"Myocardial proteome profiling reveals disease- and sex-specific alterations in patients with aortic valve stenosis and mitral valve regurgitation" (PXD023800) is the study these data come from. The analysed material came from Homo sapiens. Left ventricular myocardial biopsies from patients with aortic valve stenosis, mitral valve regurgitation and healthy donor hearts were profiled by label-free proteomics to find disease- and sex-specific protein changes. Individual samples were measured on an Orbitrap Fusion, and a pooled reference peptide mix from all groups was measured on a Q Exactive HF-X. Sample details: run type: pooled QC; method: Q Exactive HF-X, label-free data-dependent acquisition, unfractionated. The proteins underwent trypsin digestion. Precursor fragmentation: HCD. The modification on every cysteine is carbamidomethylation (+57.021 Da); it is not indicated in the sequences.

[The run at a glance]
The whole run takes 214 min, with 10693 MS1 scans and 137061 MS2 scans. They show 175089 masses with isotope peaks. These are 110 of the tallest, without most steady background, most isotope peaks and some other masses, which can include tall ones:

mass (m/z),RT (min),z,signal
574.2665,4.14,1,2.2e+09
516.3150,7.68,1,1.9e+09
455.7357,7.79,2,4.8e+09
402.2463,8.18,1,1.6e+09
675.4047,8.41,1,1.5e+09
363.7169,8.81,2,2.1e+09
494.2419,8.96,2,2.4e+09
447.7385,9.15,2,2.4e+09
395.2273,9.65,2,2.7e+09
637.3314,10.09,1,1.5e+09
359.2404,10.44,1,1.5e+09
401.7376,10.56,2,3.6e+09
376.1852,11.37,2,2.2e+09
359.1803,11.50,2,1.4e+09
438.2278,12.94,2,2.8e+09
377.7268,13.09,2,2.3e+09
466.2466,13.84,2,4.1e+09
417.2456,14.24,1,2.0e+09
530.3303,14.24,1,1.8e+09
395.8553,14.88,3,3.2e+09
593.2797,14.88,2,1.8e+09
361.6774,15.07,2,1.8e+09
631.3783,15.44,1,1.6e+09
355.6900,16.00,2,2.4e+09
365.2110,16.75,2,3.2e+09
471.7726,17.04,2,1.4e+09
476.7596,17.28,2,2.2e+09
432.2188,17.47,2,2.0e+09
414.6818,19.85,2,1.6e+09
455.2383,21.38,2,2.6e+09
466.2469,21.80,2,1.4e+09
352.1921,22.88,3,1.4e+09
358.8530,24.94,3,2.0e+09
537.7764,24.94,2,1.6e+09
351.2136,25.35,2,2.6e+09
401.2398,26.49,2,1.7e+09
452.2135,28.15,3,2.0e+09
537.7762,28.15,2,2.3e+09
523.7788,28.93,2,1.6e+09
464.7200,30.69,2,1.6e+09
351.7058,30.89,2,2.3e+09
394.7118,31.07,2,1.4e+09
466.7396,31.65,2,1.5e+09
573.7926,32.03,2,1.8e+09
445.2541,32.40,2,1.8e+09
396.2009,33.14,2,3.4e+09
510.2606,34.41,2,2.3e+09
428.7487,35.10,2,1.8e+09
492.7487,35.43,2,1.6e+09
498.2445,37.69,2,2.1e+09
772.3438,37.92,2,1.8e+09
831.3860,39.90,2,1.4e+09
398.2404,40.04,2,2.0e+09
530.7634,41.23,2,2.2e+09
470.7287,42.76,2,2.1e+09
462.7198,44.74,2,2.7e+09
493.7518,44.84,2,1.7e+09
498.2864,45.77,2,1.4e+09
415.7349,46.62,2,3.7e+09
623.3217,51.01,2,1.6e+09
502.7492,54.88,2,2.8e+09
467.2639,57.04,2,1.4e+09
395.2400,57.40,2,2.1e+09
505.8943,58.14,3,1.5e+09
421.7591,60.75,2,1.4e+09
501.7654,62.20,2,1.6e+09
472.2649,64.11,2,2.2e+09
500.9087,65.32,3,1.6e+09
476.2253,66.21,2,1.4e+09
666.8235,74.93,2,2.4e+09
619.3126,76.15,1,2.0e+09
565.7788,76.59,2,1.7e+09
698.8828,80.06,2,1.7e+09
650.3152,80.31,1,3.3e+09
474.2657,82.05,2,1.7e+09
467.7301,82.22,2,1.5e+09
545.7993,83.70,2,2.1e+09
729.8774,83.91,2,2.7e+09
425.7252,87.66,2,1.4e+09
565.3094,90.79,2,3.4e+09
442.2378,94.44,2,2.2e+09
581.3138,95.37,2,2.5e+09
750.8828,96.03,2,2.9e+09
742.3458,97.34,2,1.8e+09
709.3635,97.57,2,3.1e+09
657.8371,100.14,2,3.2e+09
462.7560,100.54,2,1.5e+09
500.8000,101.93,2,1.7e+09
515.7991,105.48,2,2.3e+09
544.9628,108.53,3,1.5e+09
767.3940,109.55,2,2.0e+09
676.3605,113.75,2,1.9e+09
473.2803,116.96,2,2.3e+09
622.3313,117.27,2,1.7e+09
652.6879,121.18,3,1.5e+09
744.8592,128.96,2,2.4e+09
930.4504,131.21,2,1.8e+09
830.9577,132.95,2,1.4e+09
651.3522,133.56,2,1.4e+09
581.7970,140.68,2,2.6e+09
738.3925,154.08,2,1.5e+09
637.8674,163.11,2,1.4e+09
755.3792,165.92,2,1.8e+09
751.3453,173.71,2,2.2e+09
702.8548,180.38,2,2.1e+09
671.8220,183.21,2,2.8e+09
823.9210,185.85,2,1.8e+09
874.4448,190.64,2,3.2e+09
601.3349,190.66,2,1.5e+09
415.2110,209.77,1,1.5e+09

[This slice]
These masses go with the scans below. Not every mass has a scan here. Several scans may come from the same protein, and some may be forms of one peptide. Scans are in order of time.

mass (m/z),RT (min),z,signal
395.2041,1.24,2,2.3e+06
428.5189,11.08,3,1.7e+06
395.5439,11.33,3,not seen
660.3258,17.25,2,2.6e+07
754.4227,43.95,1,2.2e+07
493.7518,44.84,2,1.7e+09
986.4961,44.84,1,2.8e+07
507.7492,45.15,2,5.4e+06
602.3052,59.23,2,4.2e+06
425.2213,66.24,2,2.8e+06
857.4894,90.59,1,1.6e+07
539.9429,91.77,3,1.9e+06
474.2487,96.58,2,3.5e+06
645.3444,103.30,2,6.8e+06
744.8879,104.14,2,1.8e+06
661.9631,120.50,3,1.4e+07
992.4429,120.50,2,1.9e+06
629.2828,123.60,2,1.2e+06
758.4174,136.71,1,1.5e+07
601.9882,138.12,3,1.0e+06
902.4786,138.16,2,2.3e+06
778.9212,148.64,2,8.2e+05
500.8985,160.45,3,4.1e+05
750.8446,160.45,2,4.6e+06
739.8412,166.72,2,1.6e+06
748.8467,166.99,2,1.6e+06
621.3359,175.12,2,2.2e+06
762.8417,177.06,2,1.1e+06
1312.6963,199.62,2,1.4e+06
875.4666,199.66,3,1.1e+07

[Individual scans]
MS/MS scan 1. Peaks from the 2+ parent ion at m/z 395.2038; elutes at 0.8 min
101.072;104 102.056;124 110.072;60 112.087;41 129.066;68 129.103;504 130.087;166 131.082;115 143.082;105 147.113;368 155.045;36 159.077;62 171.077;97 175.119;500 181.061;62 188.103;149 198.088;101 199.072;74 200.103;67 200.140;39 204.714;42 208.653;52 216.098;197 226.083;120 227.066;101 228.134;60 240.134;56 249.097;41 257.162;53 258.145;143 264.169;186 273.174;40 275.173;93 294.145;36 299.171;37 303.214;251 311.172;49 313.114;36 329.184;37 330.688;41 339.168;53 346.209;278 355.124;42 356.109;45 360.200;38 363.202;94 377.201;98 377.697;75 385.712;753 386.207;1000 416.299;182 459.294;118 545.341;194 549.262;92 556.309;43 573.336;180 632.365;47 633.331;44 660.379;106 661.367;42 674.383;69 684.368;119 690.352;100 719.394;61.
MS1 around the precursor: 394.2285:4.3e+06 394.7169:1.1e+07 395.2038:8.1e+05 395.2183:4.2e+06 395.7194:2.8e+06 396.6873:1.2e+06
Fragment annotation: no ion series assigned
Top candidate: no peptide assigned

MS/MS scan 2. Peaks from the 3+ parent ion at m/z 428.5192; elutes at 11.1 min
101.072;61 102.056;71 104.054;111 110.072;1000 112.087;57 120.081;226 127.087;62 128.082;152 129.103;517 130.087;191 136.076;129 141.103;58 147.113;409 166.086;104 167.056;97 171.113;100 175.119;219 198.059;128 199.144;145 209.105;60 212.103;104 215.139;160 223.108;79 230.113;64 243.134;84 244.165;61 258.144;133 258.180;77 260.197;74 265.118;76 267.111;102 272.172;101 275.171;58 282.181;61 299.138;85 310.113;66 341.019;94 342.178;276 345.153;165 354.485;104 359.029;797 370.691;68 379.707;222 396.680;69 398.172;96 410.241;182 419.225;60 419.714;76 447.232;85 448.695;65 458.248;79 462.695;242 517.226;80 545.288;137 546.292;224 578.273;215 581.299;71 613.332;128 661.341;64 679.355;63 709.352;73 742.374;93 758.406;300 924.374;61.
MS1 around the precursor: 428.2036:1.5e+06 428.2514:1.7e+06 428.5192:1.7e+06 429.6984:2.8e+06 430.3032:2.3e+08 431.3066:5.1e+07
Fragment annotation: 110.072 [H immonium], 462.695 [b_7++], 120.081 [F immonium], 166.086 [y_1], 267.111 [b_2], 398.172 [b_6++], 223.108 [y_2], 102.056 [E immonium], 101.072 [Q immonium], 924.374 [b_7], 112.087 [R-NH3 immonium]
Top candidate: HEERQDEHGF 60%; other 40%

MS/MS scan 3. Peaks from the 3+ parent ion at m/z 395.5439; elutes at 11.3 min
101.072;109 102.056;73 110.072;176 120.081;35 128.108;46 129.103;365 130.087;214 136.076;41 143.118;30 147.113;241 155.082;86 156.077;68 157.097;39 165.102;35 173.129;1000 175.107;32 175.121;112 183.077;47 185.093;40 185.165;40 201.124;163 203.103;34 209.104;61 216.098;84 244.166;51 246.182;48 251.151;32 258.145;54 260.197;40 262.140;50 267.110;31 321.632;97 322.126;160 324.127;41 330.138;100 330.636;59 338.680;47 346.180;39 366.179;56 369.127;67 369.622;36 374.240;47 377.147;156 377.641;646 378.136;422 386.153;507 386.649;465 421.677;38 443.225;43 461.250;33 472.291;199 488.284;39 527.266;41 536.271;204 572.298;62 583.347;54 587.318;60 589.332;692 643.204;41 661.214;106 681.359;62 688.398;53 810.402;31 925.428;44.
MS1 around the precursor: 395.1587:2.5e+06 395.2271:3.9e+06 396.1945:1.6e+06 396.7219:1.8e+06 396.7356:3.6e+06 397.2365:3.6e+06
Fragment annotation: no ion series assigned
Top candidate: unknown

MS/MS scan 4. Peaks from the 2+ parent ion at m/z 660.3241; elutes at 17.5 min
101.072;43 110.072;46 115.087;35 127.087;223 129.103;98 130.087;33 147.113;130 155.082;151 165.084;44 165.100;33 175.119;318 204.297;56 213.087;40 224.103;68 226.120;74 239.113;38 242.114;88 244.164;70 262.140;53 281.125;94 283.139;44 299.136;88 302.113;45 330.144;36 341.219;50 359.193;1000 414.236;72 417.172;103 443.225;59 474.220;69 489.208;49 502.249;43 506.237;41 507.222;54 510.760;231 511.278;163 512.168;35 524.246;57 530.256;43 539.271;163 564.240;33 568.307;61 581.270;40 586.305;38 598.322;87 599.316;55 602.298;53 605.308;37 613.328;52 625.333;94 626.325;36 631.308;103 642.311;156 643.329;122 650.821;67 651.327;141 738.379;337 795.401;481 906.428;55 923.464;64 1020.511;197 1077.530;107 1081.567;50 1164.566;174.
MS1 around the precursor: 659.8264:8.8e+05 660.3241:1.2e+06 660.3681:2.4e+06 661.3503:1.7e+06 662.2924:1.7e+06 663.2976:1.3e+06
Fragment annotation: no ion series assigned
Top candidate: unknown

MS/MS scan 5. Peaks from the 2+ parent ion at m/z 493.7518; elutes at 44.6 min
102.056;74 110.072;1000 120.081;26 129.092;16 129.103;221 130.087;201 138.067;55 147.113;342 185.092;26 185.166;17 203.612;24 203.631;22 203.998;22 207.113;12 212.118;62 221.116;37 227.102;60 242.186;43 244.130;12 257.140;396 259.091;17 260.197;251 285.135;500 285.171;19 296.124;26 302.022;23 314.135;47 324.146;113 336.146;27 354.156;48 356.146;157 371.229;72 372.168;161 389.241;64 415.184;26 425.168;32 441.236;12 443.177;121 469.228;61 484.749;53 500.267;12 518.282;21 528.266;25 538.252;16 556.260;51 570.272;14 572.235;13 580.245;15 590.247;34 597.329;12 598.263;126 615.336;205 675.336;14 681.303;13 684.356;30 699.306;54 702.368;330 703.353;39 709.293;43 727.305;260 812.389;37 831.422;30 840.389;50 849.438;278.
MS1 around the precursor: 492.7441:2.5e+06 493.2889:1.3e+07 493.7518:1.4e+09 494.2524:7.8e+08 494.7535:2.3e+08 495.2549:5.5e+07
Fragment annotation: 110.072 [H immonium], 285.135 [b_2], 257.140 [a_2], 147.113 [y_1], 702.368 [y_6], 849.438 [y_7], 727.305 [b_6], 260.197 [y_2], 129.103 [y_1-H2O], 615.336 [y_5], 130.087 [y_1-NH3], 372.168 [b_3], 356.146 [int(PEE)], 598.263 [b_5], 443.177 [int(SPEE)], 102.056 [E immonium], 371.229 [y_3-H2O], 389.241 [y_3], 469.228 [int(PEEL)], 227.102 [int(PE)], 699.306 [a_6], 484.749 [prec-H2O++], 840.389 [b_7], 354.156 [b_3-H2O], 314.135 [int(SPE)], 242.186 [y_2-H2O], 709.293 [b_6-H2O], 684.356 [y_6-H2O], 831.422 [y_7-H2O], 185.092 [int(SP)], 296.124 [int(SPE-H2O)], 120.081 [F immonium], 518.282 [y_4], 259.091 [int(EE)], 570.272 [a_5], 597.329 [y_5-H2O]
Top candidate: HFSPEELK 99%

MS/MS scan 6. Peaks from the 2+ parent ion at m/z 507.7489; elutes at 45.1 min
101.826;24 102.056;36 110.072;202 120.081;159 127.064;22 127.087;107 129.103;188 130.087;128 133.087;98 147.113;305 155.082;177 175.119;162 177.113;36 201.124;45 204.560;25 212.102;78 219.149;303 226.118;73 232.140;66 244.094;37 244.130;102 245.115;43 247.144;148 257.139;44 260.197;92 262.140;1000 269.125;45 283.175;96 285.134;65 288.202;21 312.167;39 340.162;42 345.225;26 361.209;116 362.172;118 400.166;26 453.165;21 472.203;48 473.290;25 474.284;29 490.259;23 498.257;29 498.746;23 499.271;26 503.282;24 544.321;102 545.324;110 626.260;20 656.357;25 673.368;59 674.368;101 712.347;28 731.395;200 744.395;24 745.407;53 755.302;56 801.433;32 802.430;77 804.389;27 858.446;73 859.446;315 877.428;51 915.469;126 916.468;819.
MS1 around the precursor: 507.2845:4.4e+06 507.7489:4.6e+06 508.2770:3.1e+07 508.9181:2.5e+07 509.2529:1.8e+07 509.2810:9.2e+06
Compared with scan 5, this peptide measures about 27.99 Da heavier. The peaks in common include scan 5's b_2, y_1 and y_2. Shifted by that mass: that scan's b_3 to 400.166, b_5 to 626.260, b_6 to 755.302, y_7 to 877.428.
Fragment annotation: 147.113 [y_1], 110.072 [H immonium], 129.103 [y_1-H2O], 120.081 [F immonium], 130.087 [y_1-NH3], 260.197 [y_2], 285.134 [b_2], 755.302 [b_6], 877.428 [y_7], 257.139 [a_2], 102.056 [E immonium], 712.347 [y_6-H2O], 400.166 [b_3], 498.746 [prec-H2O++], 626.260 [b_5]
Top candidate: HFS[Formyl]PEELK 75%; other 25%

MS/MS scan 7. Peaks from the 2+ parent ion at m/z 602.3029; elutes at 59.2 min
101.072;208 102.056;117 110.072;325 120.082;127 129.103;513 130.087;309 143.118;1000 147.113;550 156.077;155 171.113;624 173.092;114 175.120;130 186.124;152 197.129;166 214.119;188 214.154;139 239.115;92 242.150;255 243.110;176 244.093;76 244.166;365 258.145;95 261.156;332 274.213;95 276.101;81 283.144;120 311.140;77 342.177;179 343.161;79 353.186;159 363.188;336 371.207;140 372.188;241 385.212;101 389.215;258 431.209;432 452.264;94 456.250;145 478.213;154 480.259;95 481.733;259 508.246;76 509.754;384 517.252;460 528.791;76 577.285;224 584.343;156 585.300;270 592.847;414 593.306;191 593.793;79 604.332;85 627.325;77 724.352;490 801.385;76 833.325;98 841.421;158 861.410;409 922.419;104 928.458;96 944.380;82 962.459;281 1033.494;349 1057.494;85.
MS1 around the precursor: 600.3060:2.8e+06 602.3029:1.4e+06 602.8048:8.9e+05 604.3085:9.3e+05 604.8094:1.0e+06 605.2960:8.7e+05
Fragment annotation: 143.118 [a_2], 171.113 [b_2], 147.113 [y_1], 129.103 [y_1-H2O], 724.352 [y_6], 517.252 [y_9++], 431.209 [y_7++], 861.410 [y_7], 1033.494 [y_9], 363.188 [y_3], 110.072 [H immonium], 130.087 [y_1-NH3], 962.459 [y_8], 481.733 [y_8++], 242.150 [b_3], 577.285 [y_5], 841.421 [b_8], 478.213 [y_4], 214.154 [a_3], 120.082 [F immonium], 102.056 [E immonium], 173.092 [int(AT)], 928.458 [b_9], 258.145 [y_2-H2O], 480.259 [b_5], 452.264 [a_5], 239.115 [int(TH)], 1057.494 [b_10], 593.793 [prec-NH3++], 627.325 [b_6], 508.246 [y_9-H2O++]
Top candidate: GIATHFVDSEK 99%

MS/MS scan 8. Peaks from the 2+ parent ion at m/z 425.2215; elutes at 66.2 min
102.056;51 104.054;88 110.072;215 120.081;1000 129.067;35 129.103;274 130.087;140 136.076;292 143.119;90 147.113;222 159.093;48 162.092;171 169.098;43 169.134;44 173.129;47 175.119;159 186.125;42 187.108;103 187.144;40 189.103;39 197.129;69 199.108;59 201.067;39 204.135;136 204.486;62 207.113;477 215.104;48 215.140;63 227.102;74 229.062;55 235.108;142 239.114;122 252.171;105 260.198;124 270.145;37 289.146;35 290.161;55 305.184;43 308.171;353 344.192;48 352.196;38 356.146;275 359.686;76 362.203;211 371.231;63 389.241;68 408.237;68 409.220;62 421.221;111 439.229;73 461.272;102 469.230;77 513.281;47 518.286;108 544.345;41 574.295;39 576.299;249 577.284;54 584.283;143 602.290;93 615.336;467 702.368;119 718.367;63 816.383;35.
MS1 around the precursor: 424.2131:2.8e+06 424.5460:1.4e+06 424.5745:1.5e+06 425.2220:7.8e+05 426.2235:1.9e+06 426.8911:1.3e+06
Compared with scan 5, the neutral mass is about 137.06 Da lighter. Recurring here: scan 5's y_1, y_2, y_3, y_4, y_5 and y_6. Moved by the same mass: that scan's b_3 to 235.108 (b_2 here).
Fragment annotation: 120.081 [F immonium], 207.113 [a_2], 615.336 [y_5], 308.171 [y_5++], 356.146 [int(PEE)], 129.103 [y_1-H2O], 147.113 [y_1], 235.108 [b_2], 130.087 [y_1-NH3], 260.198 [y_2], 702.368 [y_6], 518.286 [y_4], 469.230 [int(PEEL)], 227.102 [int(PE)], 389.241 [y_3], 371.231 [y_3-H2O], 199.108 [int(PE-CO)], 102.056 [E immonium]
Top candidate: FSPEELK 99%

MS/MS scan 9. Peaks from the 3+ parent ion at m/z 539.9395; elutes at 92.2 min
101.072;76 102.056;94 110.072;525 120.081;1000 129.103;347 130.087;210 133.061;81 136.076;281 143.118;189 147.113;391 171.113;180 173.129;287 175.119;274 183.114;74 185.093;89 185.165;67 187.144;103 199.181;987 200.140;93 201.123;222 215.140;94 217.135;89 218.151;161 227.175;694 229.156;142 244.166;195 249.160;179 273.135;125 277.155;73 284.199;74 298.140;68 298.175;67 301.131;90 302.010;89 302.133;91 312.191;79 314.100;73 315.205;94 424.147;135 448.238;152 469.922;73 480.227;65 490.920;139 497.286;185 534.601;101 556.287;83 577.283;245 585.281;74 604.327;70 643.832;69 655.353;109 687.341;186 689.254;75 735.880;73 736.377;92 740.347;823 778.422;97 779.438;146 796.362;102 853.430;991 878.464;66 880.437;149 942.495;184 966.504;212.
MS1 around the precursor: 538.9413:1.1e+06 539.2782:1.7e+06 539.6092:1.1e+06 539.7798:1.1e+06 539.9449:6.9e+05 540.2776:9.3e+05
Fragment annotation: no ion series assigned
Top candidate: no confident match

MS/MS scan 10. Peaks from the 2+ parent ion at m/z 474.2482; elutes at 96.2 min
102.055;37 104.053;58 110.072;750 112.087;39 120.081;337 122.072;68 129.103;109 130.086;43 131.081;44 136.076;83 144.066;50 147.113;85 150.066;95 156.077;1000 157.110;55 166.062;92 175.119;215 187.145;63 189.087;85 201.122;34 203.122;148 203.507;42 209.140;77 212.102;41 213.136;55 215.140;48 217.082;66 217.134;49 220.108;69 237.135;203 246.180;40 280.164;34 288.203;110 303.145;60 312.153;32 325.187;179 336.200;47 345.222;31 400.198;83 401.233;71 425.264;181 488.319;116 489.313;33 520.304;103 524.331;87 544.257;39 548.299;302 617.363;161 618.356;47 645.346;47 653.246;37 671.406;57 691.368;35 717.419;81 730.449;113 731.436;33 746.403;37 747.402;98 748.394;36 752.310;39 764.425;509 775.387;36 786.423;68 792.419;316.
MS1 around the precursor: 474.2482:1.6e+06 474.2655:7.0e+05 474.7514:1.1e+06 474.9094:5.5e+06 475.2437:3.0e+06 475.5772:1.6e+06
Fragment annotation: 156.077 [y_1], 110.072 [H immonium], 764.425 [a_6], 120.081 [F immonium], 792.419 [b_6], 548.299 [b_4], 237.135 [b_2-NH3], 520.304 [a_4], 400.198 [y_3], 401.233 [b_3], 303.145 [y_2], 645.346 [b_5], 112.087 [R-NH3 immonium], 775.387 [b_6-NH3]
Top candidate: RPFFPFH 85%; other 15%

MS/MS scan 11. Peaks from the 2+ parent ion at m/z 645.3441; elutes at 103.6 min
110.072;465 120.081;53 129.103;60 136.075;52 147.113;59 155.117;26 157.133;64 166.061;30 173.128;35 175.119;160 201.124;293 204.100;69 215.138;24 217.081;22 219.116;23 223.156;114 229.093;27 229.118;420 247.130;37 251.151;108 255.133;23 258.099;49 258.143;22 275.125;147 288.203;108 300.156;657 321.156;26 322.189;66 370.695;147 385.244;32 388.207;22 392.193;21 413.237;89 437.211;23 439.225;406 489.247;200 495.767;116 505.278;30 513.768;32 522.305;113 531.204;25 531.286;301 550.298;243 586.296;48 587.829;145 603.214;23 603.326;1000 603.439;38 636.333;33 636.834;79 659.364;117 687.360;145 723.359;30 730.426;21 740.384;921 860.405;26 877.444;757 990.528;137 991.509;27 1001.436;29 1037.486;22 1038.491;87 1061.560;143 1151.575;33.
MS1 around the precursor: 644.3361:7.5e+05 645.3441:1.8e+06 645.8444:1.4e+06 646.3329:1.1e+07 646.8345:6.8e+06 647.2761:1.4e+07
Fragment annotation: 603.326 [y_4], 740.384 [y_5], 877.444 [y_6], 300.156 [b_3], 110.072 [H immonium], 229.118 [b_2], 439.225 [y_6++], 531.286 [y_8++], 201.124 [a_2], 550.298 [b_5], 489.247 [y_3-NH3], 175.119 [y_1], 275.125 [int(HH)], 370.695 [y_5++], 587.829 [y_9++], 687.360 [b_6], 1061.560 [y_8], 990.528 [y_7], 659.364 [a_6], 495.767 [y_7++], 223.156 [int(IH-CO)], 522.305 [a_5], 288.203 [y_2], 251.151 [int(IH)], 413.237 [b_4], 636.834 [prec-NH3++], 322.189 [int(AIH)], 586.296 [y_4-NH3], 247.130 [int(HH-CO)], 636.333 [prec-H2O++], 385.244 [a_4], 723.359 [y_5-NH3], 388.207 [int(IHH)]
Top candidate: DIAIHHPW[Dioxidation]IR 90%

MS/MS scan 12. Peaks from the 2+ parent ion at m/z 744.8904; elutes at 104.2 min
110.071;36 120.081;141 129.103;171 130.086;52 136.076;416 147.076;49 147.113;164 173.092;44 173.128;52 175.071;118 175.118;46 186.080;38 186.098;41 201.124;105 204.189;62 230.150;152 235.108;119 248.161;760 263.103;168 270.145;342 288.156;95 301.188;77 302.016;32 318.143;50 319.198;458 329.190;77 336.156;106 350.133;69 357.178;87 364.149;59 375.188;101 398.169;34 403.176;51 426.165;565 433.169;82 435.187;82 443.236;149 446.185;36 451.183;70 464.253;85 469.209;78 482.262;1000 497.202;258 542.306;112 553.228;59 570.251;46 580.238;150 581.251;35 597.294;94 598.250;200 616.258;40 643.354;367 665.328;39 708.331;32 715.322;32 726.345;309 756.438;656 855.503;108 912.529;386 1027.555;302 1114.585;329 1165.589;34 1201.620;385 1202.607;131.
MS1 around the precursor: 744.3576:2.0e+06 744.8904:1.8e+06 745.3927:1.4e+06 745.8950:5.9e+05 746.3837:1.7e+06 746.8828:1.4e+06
Fragment annotation: 756.438 [y_7], 912.529 [y_9], 1201.620 [y_12], 643.354 [y_6], 270.145 [b_3-H2O], 1114.585 [y_11], 1027.555 [y_10], 443.236 [y_4], 175.071 [b_2], 542.306 [y_5], 855.503 [y_8], 375.188 [b_4], 288.156 [b_3], 357.178 [b_4-H2O], 329.190 [y_3], 147.076 [a_2], 175.118 [y_1], 616.258 [b_7-H2O], 715.322 [b_8-H2O]
Top candidate: SSLSSDGVLTVNGPR 99%

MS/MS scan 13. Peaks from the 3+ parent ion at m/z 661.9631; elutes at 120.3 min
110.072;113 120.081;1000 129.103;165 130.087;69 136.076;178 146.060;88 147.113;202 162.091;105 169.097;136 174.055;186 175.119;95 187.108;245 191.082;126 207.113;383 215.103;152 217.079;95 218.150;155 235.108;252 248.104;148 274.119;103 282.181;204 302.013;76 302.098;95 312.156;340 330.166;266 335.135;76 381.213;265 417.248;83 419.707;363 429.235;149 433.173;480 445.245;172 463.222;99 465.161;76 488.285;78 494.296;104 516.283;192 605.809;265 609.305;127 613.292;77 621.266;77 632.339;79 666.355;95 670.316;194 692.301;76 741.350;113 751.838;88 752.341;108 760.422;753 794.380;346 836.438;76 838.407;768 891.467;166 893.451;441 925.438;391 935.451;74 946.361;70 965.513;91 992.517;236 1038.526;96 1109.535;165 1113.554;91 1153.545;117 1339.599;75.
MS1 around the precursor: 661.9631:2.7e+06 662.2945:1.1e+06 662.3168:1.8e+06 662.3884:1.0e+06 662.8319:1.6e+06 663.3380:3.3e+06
Fragment annotation: 120.081 [F immonium], 838.407 [y_8], 925.438 [y_9], 207.113 [a_2], 419.707 [y_8++], 330.166 [y_3-NH3], 235.108 [b_2], 147.113 [y_1], 670.316 [y_6], 136.076 [Y immonium], 129.103 [y_1-H2O], 218.150 [y_2], 248.104 [int(GW[Trp->Kynurenin])], 169.097 [int(PA)], 1153.545 [y_11], 110.072 [H immonium], 741.350 [y_7], 752.341 [y_14++ iso1], 274.119 [b_3-H2O], 463.222 [y_9++], 1038.526 [y_10], 302.098 [int(DAD)], 751.838 [y_14++], 613.292 [y_5], 621.266 [int(PAGHEE)], 335.135 [int(SGW[Trp->Kynurenin])], 465.161 [int(YDAD)], 1339.599 [y_13], 946.361 [b_8], 130.087 [y_1-NH3]
Top candidate: FSGW[Trp->Kynurenin]YDADLSPAGHEEAK 90%

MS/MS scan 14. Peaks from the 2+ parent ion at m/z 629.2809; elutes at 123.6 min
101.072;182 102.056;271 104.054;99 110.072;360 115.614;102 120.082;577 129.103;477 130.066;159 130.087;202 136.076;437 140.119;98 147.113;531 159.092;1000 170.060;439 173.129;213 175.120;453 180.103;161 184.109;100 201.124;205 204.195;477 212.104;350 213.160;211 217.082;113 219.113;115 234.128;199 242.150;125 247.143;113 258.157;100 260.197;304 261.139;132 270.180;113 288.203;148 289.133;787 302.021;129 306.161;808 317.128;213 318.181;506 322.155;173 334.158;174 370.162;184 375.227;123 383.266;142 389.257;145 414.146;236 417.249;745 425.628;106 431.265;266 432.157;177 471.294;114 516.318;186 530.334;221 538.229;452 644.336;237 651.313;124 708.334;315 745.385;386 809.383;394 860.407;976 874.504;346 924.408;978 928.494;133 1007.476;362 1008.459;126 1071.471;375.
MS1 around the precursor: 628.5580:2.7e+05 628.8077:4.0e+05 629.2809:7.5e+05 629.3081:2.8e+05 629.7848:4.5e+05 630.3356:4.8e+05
Fragment annotation: 159.092 [W immonium], 924.408 [y_8], 860.407 [y_8-CH4SO], 306.161 [a_2], 120.082 [F immonium], 175.120 [y_1], 538.229 [y_4], 809.383 [y_7], 745.385 [y_7-CH4SO], 1071.471 [y_9], 1007.476 [y_9-CH4SO], 708.334 [y_6], 102.056 [E immonium], 644.336 [y_6-CH4SO], 334.158 [b_2], 322.155 [y_2], 651.313 [y_5], 258.157 [y_2-CH4SO], 104.054 [M immonium]
Top candidate: WFDTGLSEM[Oxidation]R 99%

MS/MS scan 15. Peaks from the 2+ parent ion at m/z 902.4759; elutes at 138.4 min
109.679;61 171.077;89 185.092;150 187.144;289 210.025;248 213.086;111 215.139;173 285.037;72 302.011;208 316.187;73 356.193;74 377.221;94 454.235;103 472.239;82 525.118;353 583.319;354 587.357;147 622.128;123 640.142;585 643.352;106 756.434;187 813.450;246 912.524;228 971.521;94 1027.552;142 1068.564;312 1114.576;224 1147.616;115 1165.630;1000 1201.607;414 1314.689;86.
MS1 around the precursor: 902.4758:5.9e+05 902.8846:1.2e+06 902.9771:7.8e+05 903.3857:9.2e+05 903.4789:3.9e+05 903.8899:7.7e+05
Against scan 12, the neutral mass is about 315.17 Da heavier. Recurring here: scan 12's y_6, y_7, y_9, y_10, y_11 and y_12.
Fragment annotation: 1201.607 [y_12], 187.144 [a_2], 912.524 [y_9], 1114.576 [y_11], 756.434 [y_7], 215.139 [b_2], 1027.552 [y_10], 643.352 [y_6], 1314.689 [y_13], 472.239 [b_5-H2O], 316.187 [b_3]
Top candidate: TITSSLSSDGVLTVNGPR 99%

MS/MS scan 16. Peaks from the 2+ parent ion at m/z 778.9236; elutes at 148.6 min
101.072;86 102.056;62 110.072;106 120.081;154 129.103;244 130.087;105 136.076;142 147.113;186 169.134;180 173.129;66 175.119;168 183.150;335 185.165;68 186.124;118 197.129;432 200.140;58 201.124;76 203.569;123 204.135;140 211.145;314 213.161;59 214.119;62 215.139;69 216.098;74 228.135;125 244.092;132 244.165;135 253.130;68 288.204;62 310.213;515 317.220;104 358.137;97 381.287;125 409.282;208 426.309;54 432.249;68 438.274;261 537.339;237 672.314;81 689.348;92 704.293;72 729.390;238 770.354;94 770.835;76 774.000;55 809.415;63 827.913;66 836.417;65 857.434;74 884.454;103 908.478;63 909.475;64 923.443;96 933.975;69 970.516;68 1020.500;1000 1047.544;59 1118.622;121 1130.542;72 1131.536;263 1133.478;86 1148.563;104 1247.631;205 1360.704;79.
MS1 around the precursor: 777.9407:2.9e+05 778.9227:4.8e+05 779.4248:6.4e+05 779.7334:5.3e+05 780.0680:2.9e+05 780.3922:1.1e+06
Fragment annotation: 1020.500 [y_10], 310.213 [b_3], 197.129 [b_2], 183.150 [int(PI-CO)], 211.145 [int(PI)], 1131.536 [y_11-NH3], 438.274 [int(PIVQ)], 129.103 [y_1-H2O], 729.390 [y_14++], 537.339 [b_5], 409.282 [b_4], 1247.631 [y_12], 147.113 [y_1], 169.134 [a_2], 120.081 [F immonium], 204.135 [y_2], 228.135 [int(VQ)], 381.287 [a_4], 186.124 [y_2-H2O], 130.087 [y_1-NH3], 317.220 [y_3], 1148.563 [y_11], 923.443 [y_9], 689.348 [y_7], 101.072 [Q immonium], 1360.704 [y_13], 1130.542 [y_11-H2O], 185.165 [int(IV-CO)], 432.249 [y_4], 836.417 [y_8], 102.056 [E immonium], 213.161 [int(IV)], 200.140 [int(VQ-CO)]
Top candidate: VPIVQPSFGAEDLGK 99%

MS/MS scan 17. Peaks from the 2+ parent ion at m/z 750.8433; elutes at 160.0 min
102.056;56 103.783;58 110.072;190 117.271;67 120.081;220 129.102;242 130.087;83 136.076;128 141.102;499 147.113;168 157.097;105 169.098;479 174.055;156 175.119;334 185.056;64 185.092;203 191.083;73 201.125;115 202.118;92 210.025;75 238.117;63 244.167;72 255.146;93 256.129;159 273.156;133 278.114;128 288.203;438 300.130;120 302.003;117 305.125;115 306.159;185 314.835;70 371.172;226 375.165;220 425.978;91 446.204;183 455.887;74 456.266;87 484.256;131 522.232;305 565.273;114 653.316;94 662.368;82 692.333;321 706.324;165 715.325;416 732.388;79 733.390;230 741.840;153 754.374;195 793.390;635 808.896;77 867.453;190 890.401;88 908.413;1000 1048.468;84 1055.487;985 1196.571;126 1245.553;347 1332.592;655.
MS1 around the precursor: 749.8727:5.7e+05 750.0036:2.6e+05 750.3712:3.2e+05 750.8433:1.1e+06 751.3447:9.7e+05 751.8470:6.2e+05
Fragment annotation: 908.413 [y_8], 1055.487 [y_9], 1332.592 [y_11], 793.390 [y_7], 141.102 [a_2], 169.098 [b_2], 715.325 [y_12++], 1245.553 [y_10], 175.119 [y_1], 692.333 [y_6], 522.232 [y_4], 120.081 [F immonium], 375.165 [int(PSW[Trp->Kynurenin])], 185.092 [int(PS)], 306.159 [y_2], 446.204 [b_4], 706.324 [y_12-H2O++], 256.129 [b_3], 741.840 [prec-H2O++], 278.114 [int(SW[Trp->Kynurenin])], 201.125 [int(LS)], 157.097 [int(PS-CO)], 890.401 [y_8-H2O], 1048.468 [b_10-H2O], 238.117 [b_3-H2O], 102.056 [E immonium]
Top candidate: APSW[Trp->Kynurenin]FDTGLSEMR 90%

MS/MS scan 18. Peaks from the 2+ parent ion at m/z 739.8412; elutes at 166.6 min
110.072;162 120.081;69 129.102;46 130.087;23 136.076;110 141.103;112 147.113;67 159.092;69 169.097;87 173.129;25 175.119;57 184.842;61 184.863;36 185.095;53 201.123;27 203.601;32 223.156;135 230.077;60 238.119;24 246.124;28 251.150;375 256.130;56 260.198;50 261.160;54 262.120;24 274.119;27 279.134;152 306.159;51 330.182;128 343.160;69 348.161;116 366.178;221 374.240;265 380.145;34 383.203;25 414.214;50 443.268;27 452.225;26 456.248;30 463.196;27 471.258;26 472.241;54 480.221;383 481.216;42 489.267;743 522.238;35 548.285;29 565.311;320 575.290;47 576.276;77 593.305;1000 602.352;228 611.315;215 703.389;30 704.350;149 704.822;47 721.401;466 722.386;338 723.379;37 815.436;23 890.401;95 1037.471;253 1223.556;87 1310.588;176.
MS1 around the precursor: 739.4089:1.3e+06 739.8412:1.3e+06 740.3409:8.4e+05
Fragment annotation: 1037.471 [y_9], 1310.588 [y_11], 141.103 [a_2], 890.401 [y_8], 1223.556 [y_10], 169.097 [b_2], 120.081 [F immonium], 159.092 [W immonium], 175.119 [y_1], 256.130 [b_3], 306.159 [y_2], 522.238 [y_4], 238.119 [b_3-H2O]
Top candidate: APSWFD[Dehydrated]TGLSEMR 20%; APSWFDT[Dehydrated]GLSEMR 15%; other 65%
Same sequence; the site is what is uncertain.

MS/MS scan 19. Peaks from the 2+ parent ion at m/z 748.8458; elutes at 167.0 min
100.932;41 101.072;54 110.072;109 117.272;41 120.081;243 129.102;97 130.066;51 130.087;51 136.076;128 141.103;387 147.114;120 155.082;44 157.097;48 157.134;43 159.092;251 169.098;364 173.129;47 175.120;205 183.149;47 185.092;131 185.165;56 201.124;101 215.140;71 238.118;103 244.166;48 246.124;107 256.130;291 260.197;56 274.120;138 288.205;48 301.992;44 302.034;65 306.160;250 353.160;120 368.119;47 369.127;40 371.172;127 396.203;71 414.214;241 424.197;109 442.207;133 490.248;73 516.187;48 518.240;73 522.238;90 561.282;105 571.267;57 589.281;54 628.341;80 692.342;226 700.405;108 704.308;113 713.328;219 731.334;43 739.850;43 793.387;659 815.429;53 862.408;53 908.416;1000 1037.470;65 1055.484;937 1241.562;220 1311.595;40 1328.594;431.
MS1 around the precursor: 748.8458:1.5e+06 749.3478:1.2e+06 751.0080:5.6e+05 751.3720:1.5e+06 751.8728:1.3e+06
Relative to scan 17, the neutral mass is about 3.99 Da lighter. Recurring here: that scan's b_3, y_1, y_2, y_4, y_6, y_7, y_8 and y_9. Shifted by that mass, divided by the ion's charge: that scan's b_4 to 442.207, y_10 to 1241.562, y_11 to 1328.594, y_12++ to 713.328.
Fragment annotation: 908.416 [y_8], 1055.484 [y_9], 793.387 [y_7], 1328.594 [y_11], 141.103 [a_2], 169.098 [b_2], 256.130 [b_3], 159.092 [W immonium], 306.160 [y_2], 120.081 [F immonium], 414.214 [a_4], 692.342 [y_6], 1241.562 [y_10], 713.328 [y_12++], 175.120 [y_1], 274.120 [int(SW)], 442.207 [b_4], 185.092 [int(PS)], 371.172 [int(PSW)], 353.160 [int(PSW-H2O)], 704.308 [b_6], 424.197 [b_4-H2O], 246.124 [int(SW-CO)], 561.282 [a_5], 238.118 [b_3-H2O], 201.124 [int(LS)], 522.238 [y_4], 518.240 [int(PSWF)], 1037.470 [y_9-H2O], 571.267 [b_5-H2O], 589.281 [b_5], 157.097 [int(PS-CO)], 173.129 [int(LS-CO)], 739.850 [prec-H2O++]
Top candidate: APSWFDTGLSEMR 99%

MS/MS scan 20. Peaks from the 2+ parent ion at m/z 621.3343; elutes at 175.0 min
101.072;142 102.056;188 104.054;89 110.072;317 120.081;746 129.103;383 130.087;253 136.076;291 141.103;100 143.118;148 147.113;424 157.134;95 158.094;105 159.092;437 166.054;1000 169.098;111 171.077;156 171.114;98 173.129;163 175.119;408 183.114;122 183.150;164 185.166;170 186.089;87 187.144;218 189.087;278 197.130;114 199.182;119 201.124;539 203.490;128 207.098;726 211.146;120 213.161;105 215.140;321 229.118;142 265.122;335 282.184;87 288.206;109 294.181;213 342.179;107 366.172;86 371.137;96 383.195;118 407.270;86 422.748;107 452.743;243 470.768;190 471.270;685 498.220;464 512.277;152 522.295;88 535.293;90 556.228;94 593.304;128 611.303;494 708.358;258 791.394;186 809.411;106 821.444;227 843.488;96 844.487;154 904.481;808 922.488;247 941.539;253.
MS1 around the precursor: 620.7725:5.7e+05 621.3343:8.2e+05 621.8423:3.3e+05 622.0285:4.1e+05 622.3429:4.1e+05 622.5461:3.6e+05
Fragment annotation: 904.481 [b_9-H2O], 207.098 [y_2], 611.303 [b_6], 498.220 [int(PADVD)], 189.087 [y_2-H2O], 708.358 [b_7], 922.488 [b_9], 821.444 [b_8], 183.150 [a_2], 593.304 [b_6-H2O], 211.146 [b_2], 383.195 [int(PADV)], 282.184 [b_3]
Top candidate: IPADVDPLTITS 99%

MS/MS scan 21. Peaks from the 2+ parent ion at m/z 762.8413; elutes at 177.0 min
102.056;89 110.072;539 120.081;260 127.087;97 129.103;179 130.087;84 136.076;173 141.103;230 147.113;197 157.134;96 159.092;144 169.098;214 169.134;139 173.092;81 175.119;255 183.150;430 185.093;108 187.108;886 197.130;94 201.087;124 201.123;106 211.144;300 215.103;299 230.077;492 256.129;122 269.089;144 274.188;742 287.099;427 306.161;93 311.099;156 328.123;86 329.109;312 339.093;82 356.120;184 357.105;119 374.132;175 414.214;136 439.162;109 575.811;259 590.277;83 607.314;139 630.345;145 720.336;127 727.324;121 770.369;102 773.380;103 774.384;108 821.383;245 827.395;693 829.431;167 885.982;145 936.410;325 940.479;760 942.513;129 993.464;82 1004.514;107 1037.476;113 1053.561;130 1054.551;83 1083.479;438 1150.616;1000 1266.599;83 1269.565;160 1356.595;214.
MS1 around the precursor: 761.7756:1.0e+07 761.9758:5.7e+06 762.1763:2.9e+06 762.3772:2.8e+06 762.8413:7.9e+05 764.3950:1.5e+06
Against scan 19, the neutral mass is about 27.99 Da heavier. Recurring here: that scan's b_2, b_3, y_1 and y_2. Shifted by that mass: that scan's y_6 to 720.336, y_7 to 821.383, y_8 to 936.410, y_9 to 1083.479, y_10 to 1269.565.
Fragment annotation: 1083.479 [y_9], 936.410 [y_8], 120.081 [F immonium], 175.119 [y_1], 821.383 [y_7], 141.103 [a_2], 1356.595 [y_11], 169.098 [b_2], 1269.565 [y_10], 159.092 [W immonium], 720.336 [y_6], 256.129 [b_3], 727.324 [y_12++], 306.161 [y_2], 102.056 [E immonium]
Top candidate: APSWFDTGLS[Formyl]EMR 85%; other 15%

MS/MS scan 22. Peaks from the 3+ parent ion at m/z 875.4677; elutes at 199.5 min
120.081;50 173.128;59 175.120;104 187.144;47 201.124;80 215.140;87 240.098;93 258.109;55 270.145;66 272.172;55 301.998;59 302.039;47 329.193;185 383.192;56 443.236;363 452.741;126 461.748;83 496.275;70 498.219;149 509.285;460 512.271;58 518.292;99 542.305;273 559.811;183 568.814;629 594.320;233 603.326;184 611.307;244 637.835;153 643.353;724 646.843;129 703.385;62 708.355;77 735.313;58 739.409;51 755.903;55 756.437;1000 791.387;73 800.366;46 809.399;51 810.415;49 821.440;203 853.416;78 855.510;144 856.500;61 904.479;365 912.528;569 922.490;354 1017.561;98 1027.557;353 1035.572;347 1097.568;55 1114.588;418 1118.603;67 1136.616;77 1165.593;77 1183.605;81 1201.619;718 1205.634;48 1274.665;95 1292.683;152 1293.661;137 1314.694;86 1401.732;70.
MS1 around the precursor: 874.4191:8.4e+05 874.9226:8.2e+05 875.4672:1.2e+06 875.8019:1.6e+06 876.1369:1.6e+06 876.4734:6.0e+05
Relative to scan 15, this peptide measures about 820.44 Da heavier. Recurring here: scan 15's y_6, y_7, y_9, y_10, y_11, y_12 and y_13. Shifted by that mass: that scan's b_2 to 1035.572 (b_10 here), b_3 to 1136.616 (b_11 here).
Fragment annotation: 756.437 [y_7], 643.353 [y_6], 1201.619 [y_12], 912.528 [y_9], 1114.588 [y_11], 904.479 [b_9-H2O], 443.236 [y_4], 922.490 [b_9], 1027.557 [y_10], 1035.572 [b_10], 542.305 [y_5], 611.307 [b_6], 821.440 [b_8], 329.193 [y_3], 1292.683 [b_13-H2O], 498.219 [int(PADVD)], 855.510 [y_8], 175.120 [y_1], 1017.561 [b_10-H2O], 215.140 [int(LT)], 1314.694 [y_13], 1183.605 [y_12-H2O], 201.124 [int(SL)], 708.355 [b_7], 1136.616 [b_11], 496.275 [b_5], 1401.732 [y_14], 1118.603 [b_11-H2O], 173.128 [int(SL-CO)], 383.192 [int(PADV)], 1097.568 [y_11-NH3], 272.172 [y_2], 739.409 [y_7-NH3], 1205.634 [b_12-H2O], 187.144 [int(LT-CO)]
Top candidate: IPADVDPLTITSSLSSDGVLTVNGPR 95%

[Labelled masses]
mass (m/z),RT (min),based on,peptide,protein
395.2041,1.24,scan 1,not assigned,-
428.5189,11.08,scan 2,HEERQDEHGF (uncertain),"CRYAB, if the peptide is right"
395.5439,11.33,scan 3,not assigned,-
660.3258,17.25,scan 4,not assigned,-
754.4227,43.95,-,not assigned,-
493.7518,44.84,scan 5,HFSPEELK,CRYAB
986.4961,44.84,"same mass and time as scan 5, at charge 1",HFSPEELK,CRYAB
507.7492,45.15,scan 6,HFS[Formyl]PEELK (uncertain),"CRYAB, if the peptide is right"
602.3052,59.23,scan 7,GIATHFVDSEK,HIBCH
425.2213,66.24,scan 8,FSPEELK,CRYAB
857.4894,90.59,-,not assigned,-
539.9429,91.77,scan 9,not assigned,-
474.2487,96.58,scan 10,RPFFPFH,CRYAB
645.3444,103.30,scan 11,DIAIHHPW[Dioxidation]IR,CRYAB
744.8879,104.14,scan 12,SSLSSDGVLTVNGPR,CRYAB
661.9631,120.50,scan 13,FSGW[Trp->Kynurenin]YDADLSPAGHEEAK,PGAM1
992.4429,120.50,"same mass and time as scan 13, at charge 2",FSGW[Trp->Kynurenin]YDADLSPAGHEEAK,PGAM1
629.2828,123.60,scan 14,WFDTGLSEM[Oxidation]R,CRYAB
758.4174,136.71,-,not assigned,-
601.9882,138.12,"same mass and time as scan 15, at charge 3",TITSSLSSDGVLTVNGPR,CRYAB
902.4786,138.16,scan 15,TITSSLSSDGVLTVNGPR,CRYAB
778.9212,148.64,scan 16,VPIVQPSFGAEDLGK,DST
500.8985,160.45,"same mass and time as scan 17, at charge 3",APSW[Trp->Kynurenin]FDTGLSEMR,CRYAB
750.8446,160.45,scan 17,APSW[Trp->Kynurenin]FDTGLSEMR,CRYAB
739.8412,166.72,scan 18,APSWFD[Dehydrated]TGLSEMR (only a guess),"CRYAB, if the peptide is right"
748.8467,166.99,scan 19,APSWFDTGLSEMR,CRYAB
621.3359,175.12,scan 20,IPADVDPLTITS,CRYAB
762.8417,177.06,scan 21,APSWFDTGLS[Formyl]EMR,CRYAB
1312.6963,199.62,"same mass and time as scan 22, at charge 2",IPADVDPLTITSSLSSDGVLTVNGPR,CRYAB
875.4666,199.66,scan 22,IPADVDPLTITSSLSSDGVLTVNGPR,CRYAB

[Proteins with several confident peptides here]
- Scans 5, 8, 10, 11, 12, 14, 15, 17, 19, 20, 21 and 22: 10 peptides of Alpha-crystallin B chain (CRYAB, P02511). These scans cover residues 2-18, 57-69, 83-90 and 124-149 of its 175 residues. Scans 2, 6 and 18 may belong here too.